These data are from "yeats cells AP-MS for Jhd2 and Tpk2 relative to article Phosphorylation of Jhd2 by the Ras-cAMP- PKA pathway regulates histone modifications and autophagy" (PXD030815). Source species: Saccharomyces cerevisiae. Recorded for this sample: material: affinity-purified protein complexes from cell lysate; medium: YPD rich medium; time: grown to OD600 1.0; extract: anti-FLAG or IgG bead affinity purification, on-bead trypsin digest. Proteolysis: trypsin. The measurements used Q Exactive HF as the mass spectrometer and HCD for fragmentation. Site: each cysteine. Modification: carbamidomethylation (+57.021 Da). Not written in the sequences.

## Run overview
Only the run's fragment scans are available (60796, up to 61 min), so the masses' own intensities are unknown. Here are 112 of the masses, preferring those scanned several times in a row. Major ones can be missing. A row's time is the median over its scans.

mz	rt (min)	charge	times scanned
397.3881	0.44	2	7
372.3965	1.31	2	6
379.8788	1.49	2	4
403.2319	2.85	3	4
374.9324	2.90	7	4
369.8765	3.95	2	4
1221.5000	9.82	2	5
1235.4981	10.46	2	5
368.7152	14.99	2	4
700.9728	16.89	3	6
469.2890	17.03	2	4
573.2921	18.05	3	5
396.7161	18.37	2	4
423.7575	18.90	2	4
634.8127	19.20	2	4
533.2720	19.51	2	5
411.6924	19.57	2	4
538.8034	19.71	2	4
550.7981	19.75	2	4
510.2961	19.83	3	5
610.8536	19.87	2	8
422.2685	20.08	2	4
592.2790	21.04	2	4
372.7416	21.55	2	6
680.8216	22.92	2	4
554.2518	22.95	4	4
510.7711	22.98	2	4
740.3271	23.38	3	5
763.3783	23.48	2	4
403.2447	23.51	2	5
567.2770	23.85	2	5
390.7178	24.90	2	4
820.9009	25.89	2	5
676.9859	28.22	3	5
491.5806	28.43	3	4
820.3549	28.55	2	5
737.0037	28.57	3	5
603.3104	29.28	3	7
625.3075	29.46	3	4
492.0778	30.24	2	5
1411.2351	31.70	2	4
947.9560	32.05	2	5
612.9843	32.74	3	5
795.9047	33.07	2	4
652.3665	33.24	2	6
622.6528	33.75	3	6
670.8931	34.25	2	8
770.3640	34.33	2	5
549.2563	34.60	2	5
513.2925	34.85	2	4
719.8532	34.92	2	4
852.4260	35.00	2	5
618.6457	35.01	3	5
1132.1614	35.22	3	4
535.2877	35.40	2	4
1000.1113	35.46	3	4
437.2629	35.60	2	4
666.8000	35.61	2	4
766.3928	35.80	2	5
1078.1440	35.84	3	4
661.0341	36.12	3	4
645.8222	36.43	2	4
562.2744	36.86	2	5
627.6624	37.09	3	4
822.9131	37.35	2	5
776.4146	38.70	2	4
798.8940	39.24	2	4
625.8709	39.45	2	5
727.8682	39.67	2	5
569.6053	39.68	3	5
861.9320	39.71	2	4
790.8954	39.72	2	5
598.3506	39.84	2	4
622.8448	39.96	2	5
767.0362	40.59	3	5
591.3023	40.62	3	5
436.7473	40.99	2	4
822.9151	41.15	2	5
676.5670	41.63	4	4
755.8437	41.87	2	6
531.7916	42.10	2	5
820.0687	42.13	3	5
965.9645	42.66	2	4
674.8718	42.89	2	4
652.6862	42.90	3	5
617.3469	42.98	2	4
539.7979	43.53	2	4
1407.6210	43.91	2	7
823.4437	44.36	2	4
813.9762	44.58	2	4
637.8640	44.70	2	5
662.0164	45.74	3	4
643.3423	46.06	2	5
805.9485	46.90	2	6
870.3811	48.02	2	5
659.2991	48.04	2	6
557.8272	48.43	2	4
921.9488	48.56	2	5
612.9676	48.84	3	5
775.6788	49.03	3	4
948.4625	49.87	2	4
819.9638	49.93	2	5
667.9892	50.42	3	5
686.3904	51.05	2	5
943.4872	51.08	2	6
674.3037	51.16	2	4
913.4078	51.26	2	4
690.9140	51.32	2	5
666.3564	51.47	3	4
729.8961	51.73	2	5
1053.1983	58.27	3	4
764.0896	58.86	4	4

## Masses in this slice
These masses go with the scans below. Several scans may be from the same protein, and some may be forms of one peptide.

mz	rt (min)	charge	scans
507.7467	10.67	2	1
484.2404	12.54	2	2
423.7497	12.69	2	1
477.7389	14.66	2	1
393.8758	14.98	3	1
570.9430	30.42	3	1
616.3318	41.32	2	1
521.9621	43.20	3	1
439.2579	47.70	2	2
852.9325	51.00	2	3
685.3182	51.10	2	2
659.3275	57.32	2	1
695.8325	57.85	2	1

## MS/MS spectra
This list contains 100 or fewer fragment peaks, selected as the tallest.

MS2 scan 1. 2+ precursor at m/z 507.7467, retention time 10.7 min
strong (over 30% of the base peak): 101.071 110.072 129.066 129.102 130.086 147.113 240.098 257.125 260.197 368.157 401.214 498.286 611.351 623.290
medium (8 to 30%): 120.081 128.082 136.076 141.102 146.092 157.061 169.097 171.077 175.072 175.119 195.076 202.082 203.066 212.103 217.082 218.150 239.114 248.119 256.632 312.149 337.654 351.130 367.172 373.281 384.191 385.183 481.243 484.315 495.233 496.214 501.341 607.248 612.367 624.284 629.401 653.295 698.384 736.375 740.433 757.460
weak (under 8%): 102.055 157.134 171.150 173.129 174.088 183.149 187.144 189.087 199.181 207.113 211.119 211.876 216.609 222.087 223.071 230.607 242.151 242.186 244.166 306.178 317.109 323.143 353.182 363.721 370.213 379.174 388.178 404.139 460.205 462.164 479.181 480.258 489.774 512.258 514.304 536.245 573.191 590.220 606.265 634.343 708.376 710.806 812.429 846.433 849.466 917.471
First choice: SDNSPLPER (prob. 0.90)
Fragment assignments:
- imm(E), 102.06
- a2+, 175.07
- y1+, 175.12
- b2+, 203.07
- y5++, 306.18
- b3+, 317.11
- y3-NH3+, 384.19
- y3+, 401.21
- b4+, 404.14
- y4+, 514.30
- y5+, 611.35
- y6+, 698.38
- y7+, 812.43

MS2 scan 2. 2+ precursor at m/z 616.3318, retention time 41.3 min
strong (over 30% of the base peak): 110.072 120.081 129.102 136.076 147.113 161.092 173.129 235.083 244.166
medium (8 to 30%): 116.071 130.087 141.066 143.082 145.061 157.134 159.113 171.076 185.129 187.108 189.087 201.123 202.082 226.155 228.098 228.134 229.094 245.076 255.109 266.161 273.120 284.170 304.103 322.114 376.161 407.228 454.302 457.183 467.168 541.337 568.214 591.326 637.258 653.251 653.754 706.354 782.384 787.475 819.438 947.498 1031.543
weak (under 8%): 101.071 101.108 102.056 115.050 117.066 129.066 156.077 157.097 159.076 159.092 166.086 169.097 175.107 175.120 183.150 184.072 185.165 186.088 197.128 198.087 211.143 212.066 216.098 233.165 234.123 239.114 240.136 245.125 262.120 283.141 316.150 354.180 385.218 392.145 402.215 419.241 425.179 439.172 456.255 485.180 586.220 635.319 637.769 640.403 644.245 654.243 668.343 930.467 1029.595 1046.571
First choice: SIDEFVSPLPK (prob. 0.99)
Fragment assignments:
- imm(K), 101.11
- imm(E), 102.06
- imm(F), 120.08
- y1-H2O+, 129.10
- y1-NH3+, 130.09
- y1+, 147.11
- a2+, 173.13
- b2+, 201.12
- y2-H2O+, 226.16
- y2+, 244.17
- b3+, 316.15
- internal-DEF, 392.15
- y4+, 454.30
- y5+, 541.34
- y6+, 640.40
- y7+, 787.48
- y9+, 1031.54

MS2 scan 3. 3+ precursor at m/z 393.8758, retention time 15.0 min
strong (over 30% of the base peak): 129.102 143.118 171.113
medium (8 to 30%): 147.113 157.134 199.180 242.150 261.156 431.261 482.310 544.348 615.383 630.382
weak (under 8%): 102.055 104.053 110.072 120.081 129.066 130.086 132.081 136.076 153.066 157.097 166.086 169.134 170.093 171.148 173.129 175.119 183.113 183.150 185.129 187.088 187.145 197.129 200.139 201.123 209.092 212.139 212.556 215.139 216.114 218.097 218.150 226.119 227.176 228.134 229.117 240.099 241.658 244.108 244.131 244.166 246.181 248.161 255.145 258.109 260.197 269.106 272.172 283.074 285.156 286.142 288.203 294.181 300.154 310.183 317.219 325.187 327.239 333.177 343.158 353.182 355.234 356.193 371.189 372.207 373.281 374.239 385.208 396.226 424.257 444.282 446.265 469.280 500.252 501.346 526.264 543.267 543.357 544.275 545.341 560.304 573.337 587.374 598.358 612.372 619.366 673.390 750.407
First choice: NMAIMHPLPR (prob. 0.50)
Fragment assignments:
- imm(M), 104.05
- imm(H), 110.07
- y1+, 175.12
- a2+, 218.10
- y4++, 241.66
- y2-NH3+, 255.15
- y2+, 272.17
- y4+, 482.31
- y5+, 619.37
- y6+, 750.41

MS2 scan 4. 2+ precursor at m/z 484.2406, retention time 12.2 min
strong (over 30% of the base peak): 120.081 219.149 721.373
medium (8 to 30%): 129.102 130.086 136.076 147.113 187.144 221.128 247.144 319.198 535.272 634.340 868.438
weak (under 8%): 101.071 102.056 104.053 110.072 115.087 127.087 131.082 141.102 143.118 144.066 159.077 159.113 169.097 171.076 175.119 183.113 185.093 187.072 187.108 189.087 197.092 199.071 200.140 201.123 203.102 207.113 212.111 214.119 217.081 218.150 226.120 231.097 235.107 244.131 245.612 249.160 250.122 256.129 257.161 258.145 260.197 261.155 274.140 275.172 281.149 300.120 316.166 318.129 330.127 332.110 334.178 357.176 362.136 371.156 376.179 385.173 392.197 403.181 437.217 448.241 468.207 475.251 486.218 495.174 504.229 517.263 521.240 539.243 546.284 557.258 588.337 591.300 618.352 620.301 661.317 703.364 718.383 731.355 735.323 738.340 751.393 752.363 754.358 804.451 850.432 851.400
First choice: DTYIVDNK (prob. 0.90)
Fragment assignments:
- y1-H2O+, 129.10
- y1-NH3+, 130.09
- imm(Y), 136.08
- y1+, 147.11
- a2+, 189.09
- b2-H2O+, 199.07
- b2+, 217.08
- y2-NH3+, 244.13
- y2+, 261.16
- b3-H2O+, 362.14
- y3+, 376.18
- y4+, 475.25
- y5+, 588.34
- y6+, 751.39
Further peaks fit a co-eluting peptide: VFSVSETAK/2 at m/z 484.26, with y2+ 218.15, b2+ 247.14, y3+ 319.20, b3+ 334.18, y4+ 448.24, y5+ 535.27, y6+ 634.34, y7+ 721.37, y8+ 868.44

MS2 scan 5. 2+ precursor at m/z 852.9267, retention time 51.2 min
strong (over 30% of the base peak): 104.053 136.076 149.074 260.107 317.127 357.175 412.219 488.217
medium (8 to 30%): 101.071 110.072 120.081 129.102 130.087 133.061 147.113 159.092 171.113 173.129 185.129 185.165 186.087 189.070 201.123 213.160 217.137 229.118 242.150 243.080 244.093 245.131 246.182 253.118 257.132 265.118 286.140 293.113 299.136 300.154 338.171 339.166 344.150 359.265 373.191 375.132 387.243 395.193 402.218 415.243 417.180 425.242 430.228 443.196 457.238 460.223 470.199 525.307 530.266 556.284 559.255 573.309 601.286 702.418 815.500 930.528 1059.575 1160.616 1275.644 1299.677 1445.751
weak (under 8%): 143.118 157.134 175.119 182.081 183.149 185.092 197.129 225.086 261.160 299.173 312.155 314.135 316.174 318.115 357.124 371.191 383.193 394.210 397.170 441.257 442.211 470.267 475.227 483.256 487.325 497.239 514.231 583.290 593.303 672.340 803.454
First choice: MQGLDTEDLTNQLVK (prob. 0.99)
Fragment assignments:
- imm(Q), 101.07
- imm(M), 104.05
- y1-H2O+, 129.10
- y1-NH3+, 130.09
- y1+, 147.11
- b2-NH3+, 243.08
- y2+, 246.18
- b2+, 260.11
- internal-GLD, 286.14
- internal-QGL, 299.17
- b3+, 317.13
- y3+, 359.27
- internal-LTNQ, 457.24
- y4+, 487.33
- y6+, 702.42
- y7+, 815.50
- y8+, 930.53
- y9+, 1059.58
- y10+, 1160.62
- y11+, 1275.64
- y13+, 1445.75

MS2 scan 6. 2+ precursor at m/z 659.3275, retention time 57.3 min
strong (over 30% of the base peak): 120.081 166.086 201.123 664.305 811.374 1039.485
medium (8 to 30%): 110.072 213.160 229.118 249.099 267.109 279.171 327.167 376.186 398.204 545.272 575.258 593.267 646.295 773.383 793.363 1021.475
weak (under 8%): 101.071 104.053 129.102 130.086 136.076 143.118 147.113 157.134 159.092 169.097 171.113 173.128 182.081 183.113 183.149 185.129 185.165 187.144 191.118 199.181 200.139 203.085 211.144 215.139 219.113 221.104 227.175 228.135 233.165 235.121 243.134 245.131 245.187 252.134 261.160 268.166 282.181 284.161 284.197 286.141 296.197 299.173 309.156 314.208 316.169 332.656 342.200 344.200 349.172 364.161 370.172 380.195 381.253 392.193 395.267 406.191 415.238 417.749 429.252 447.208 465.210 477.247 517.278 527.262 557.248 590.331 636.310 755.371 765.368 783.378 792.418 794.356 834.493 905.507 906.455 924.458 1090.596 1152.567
First choice: EHPTQAFLDLF (prob. 0.99)
Fragment assignments:
- imm(Q), 101.07
- imm(H), 110.07
- imm(F), 120.08
- y1+, 166.09
- internal-AF-CO, 191.12
- internal-LD-CO, 201.12
- internal-AF, 219.11
- internal-LD, 229.12
- internal-HP, 235.12
- b2-H2O+, 249.10
- y2-H2O+, 261.16
- b2+, 267.11
- y2+, 279.17
- internal-PTQ-H2O, 309.16
- internal-PTQ, 327.17
- b6++, 332.66
- internal-LDL, 342.20
- b3+, 364.16
- y3-H2O+, 376.19
- internal-PTQA, 398.20
- b7++, 406.19
- b4+, 465.21
- internal-PTQAF, 545.27
- b5-H2O+, 575.26
- b5+, 593.27
- a6+, 636.31
- b6-H2O+, 646.30
- b6+, 664.31
- a7+, 783.38
- b7-H2O+, 793.36
- b7+, 811.37
- b8-H2O+, 906.46
- b8+, 924.46
- b9-H2O+, 1021.48
- b9+, 1039.49
- b10+, 1152.57

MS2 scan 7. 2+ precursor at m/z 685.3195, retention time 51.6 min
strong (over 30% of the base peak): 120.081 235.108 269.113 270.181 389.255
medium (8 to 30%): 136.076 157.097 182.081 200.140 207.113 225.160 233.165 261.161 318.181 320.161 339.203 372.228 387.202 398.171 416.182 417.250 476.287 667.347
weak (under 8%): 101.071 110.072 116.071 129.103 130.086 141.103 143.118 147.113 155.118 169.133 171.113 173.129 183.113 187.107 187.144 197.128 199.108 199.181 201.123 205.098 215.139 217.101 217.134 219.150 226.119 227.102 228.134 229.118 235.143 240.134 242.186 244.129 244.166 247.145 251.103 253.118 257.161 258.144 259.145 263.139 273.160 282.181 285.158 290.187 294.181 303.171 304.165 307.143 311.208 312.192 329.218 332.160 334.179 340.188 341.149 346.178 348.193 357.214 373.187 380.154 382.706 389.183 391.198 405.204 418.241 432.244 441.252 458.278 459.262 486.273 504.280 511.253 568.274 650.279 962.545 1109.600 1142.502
First choice: none found

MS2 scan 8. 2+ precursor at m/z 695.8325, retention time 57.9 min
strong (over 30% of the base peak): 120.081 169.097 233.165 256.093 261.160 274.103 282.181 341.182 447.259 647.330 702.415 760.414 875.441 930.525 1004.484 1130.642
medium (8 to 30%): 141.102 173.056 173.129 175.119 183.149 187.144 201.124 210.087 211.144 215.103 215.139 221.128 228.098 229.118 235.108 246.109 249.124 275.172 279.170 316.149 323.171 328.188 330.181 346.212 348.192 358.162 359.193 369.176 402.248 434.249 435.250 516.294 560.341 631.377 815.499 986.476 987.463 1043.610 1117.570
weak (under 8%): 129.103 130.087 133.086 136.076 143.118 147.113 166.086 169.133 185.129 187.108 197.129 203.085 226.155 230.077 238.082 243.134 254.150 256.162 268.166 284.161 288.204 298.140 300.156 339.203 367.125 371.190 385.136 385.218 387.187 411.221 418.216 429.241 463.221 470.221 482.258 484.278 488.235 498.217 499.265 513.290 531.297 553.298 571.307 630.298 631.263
First choice: N(deam)GTIEDIMNNLR (prob. 0.99)
Fragment assignments:
- b2+, 173.06
- y1+, 175.12
- a3+, 246.11
- b3-H2O+, 256.09
- b3+, 274.10
- y2+, 288.20
- internal-IED, 358.16
- a4+, 359.19
- b4-H2O+, 369.18
- y3-NH3+, 385.22
- b4+, 387.19
- y3+, 402.25
- b5-H2O+, 498.22
- y4-NH3+, 499.27
- y4+, 516.29
- y5-NH3+, 630.30
- b6+, 631.26
- y5+, 647.33
- y6+, 760.41
- y7+, 875.44
- y8-H2O+, 986.48
- y8-NH3+, 987.46
- y8+, 1004.48
- y9+, 1117.57

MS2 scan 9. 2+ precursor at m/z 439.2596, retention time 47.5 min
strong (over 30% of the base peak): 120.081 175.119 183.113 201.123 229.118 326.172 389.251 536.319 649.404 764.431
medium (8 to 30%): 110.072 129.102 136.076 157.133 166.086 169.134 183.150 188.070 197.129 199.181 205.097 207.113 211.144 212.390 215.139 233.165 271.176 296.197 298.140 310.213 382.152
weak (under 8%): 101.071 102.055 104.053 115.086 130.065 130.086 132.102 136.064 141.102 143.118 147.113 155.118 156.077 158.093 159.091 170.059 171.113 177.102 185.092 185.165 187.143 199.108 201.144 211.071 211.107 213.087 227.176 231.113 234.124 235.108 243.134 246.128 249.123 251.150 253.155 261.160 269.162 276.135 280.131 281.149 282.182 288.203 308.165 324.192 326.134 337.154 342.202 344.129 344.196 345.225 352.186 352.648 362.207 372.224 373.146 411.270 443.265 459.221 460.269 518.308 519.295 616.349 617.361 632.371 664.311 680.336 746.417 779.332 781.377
First choice: LDLFTIR (prob. 0.99)
Fragment assignments:
- imm(F), 120.08
- y1-NH3+, 158.09
- y1+, 175.12
- internal-TI-CO, 187.14
- internal-TI-H2O, 197.13
- a2+, 201.12
- b2-H2O+, 211.11
- internal-TI, 215.14
- b2+, 229.12
- internal-FT-H2O, 231.11
- internal-LF-CO, 233.17
- internal-FT, 249.12
- internal-LF, 261.16
- y2-NH3+, 271.18
- y2+, 288.20
- b3-H2O+, 324.19
- b3+, 342.20
- internal-LFT-H2O, 344.20
- internal-LFT, 362.21
- y3-NH3+, 372.22
- y3+, 389.25
- y4-H2O+, 518.31
- y4-NH3+, 519.30
- y4+, 536.32
- y5-NH3+, 632.37
- y5+, 649.40
- y6-H2O+, 746.42
- y6+, 764.43

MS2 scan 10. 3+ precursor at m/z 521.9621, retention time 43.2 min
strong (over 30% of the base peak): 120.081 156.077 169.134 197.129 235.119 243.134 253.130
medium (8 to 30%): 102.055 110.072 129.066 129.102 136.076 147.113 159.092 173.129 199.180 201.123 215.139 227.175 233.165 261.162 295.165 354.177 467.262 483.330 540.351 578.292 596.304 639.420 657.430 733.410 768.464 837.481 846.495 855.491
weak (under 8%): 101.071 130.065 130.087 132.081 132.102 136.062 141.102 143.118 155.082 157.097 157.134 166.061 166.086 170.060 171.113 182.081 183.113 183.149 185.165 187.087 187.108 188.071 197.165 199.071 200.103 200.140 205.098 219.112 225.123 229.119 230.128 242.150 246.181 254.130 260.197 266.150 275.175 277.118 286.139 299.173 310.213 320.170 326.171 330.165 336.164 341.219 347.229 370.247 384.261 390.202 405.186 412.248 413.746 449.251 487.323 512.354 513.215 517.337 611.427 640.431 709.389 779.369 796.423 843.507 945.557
First choice: KAGLLGVESIELTPH (prob. 0.99)
Fragment assignments:
- imm(E), 102.06
- imm(H), 110.07
- b3-H2O++, 120.08
- y1+, 156.08
- b2-NH3+, 183.11
- b2+, 200.14
- b5-H2O++, 233.17
- y2-H2O+, 235.12
- internal-AGL, 242.15
- y2+, 253.13
- internal-GVE, 286.14
- internal-ESI, 330.17
- y3-H2O+, 336.16
- internal-GLLG, 341.22
- y3+, 354.18
- b4+, 370.25
- y4-H2O+, 449.25
- y4+, 467.26
- b5+, 483.33
- a6+, 512.35
- b6+, 540.35
- y5-H2O+, 578.29
- y5+, 596.30
- a7+, 611.43
- b7+, 639.42
- y6+, 709.39
- b8+, 768.46
- y7+, 796.42
- b9-H2O+, 837.48
- b9+, 855.49

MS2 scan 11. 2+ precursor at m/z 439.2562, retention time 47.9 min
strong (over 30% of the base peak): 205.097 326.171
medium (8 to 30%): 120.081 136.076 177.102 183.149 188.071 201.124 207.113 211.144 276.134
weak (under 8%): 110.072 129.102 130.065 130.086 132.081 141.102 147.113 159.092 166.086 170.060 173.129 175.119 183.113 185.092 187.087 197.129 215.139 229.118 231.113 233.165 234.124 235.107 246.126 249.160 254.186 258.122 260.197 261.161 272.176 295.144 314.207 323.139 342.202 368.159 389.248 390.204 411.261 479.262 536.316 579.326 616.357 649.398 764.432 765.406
The same precursor as scan 9 and at about the same time. The peaks in common include scan 9's b2+, b3+, y1+, y3+, y4+, y5+ and y6+.
First choice: LDLFTIR (prob. 0.70)
Fragment assignments:
- imm(F), 120.08
- y1+, 175.12
- a2+, 201.12
- b2+, 229.12
- a3+, 314.21
- b3+, 342.20
- y3+, 389.25
- y4+, 536.32
- y5+, 649.40
- y6+, 764.43

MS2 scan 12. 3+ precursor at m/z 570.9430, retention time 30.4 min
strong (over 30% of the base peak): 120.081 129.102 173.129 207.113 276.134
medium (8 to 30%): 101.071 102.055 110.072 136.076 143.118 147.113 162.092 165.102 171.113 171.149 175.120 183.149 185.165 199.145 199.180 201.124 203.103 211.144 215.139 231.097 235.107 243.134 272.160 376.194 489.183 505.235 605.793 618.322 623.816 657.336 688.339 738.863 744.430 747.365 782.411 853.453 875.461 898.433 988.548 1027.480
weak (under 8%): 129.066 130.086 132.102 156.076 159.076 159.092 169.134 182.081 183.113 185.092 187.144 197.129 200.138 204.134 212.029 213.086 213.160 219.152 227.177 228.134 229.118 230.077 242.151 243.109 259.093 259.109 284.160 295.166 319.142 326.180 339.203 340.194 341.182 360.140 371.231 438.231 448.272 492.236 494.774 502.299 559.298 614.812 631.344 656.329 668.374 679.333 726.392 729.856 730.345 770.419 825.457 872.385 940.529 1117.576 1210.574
First choice: SFTEEEIKELENSR (prob. 0.99)
Fragment assignments:
- imm(E), 102.06
- imm(F), 120.08
- y1+, 175.12
- a2+, 207.11
- b2+, 235.11
- internal-TEE, 360.14
- internal-EIK, 371.23
- y3+, 376.19
- y7++, 438.23
- internal-TEEE, 489.18
- y8++, 494.77
- y4+, 505.24
- y9++, 559.30
- y10-H2O++, 614.81
- y5+, 618.32
- y10++, 623.82
- y11-H2O++, 679.33
- y11++, 688.34
- y12-H2O++, 729.86
- y6-NH3+, 730.35
- y12++, 738.86
- y6+, 747.37
- y7+, 875.46
- y8+, 988.55
- y9+, 1117.58

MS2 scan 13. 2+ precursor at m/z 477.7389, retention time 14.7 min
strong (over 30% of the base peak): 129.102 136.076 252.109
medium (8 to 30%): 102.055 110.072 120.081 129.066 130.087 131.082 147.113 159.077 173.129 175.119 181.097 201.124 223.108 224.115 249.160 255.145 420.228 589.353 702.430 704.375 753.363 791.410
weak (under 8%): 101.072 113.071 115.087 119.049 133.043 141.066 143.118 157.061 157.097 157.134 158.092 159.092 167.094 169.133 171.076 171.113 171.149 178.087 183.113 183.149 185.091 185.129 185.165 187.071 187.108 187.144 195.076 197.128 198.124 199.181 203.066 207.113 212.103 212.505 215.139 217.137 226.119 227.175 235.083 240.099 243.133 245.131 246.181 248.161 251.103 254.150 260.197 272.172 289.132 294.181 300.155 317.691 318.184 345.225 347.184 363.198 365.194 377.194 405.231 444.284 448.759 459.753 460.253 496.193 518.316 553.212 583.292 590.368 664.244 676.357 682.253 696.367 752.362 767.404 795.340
First choice: YSDAIVMR (prob. 0.90)
Fragment assignments:
- imm(Y), 136.08
- y1-NH3+, 158.09
- y1+, 175.12
- a2+, 223.11
- b2+, 251.10
- y2-NH3+, 289.13
- internal-DAI, 300.16
- y3+, 405.23
- y4+, 518.32
- y5+, 589.35
- y6+, 704.38
- y7+, 791.41

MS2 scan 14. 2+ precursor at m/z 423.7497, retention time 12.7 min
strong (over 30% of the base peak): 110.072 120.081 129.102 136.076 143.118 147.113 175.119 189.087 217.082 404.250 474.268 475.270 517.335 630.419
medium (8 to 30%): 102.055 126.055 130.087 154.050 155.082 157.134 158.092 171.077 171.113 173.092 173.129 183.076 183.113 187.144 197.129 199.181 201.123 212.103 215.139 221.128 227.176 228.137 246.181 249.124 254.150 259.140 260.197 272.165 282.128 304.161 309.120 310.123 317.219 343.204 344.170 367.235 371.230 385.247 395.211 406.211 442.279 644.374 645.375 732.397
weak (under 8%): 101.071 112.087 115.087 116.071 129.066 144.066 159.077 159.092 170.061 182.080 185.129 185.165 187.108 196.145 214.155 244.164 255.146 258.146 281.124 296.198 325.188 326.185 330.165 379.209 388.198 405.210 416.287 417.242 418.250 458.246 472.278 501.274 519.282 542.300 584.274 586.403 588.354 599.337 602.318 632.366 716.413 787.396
First choice: SEIISAVK (prob. 0.99)
Fragment assignments:
- imm(E), 102.06
- y1-H2O+, 129.10
- y1-NH3+, 130.09
- y1+, 147.11
- a2+, 189.09
- b2+, 217.08
- y2+, 246.18
- internal-SAV, 258.15
- y3+, 317.22
- b3+, 330.17
- y7-H2O++, 371.23
- internal-IISA, 385.25
- y4+, 404.25
- y5+, 517.34
- y6+, 630.42

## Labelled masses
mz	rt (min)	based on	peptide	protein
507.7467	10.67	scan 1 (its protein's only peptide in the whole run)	SDNSPLPER	TDA2 (rests on one peptide)
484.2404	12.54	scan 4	DTYIVDNK	URA2
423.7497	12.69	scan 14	SEIISAVK	KTI12
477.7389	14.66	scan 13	YSDAIVMR	URA2
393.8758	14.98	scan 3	NMAIMHPLPR (uncertain)	URA2, if the peptide is right
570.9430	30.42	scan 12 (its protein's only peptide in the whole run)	SFTEEEIKELENSR	MNN1 (rests on one peptide)
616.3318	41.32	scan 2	SIDEFVSPLPK	EHD3
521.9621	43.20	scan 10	KAGLLGVESIELTPH	URA2
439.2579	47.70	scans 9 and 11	LDLFTIR	URA2
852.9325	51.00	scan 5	MQGLDTEDLTNQLVK	SEC28
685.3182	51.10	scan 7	unlabelled	-
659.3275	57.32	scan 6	EHPTQAFLDLF	URA2
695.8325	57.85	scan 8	N(deam)GTIEDIMNNLR	EHD3

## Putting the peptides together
- Scans 2 and 8: 2 peptides of Small ribosomal subunit protein mS47 (EHD3, P28817). These scans cover residues 261-271 and 294-305 of its 500 residues.
- Scans 4, 6, 9, 10 and 13: 5 peptides of Multifunctional protein URA2 (URA2, P07259). These scans cover residues 2004-2011, 2038-2051, 2108-2122 and 2151-2158 of its 2214 residues. Scans 3 and 11 may belong here too.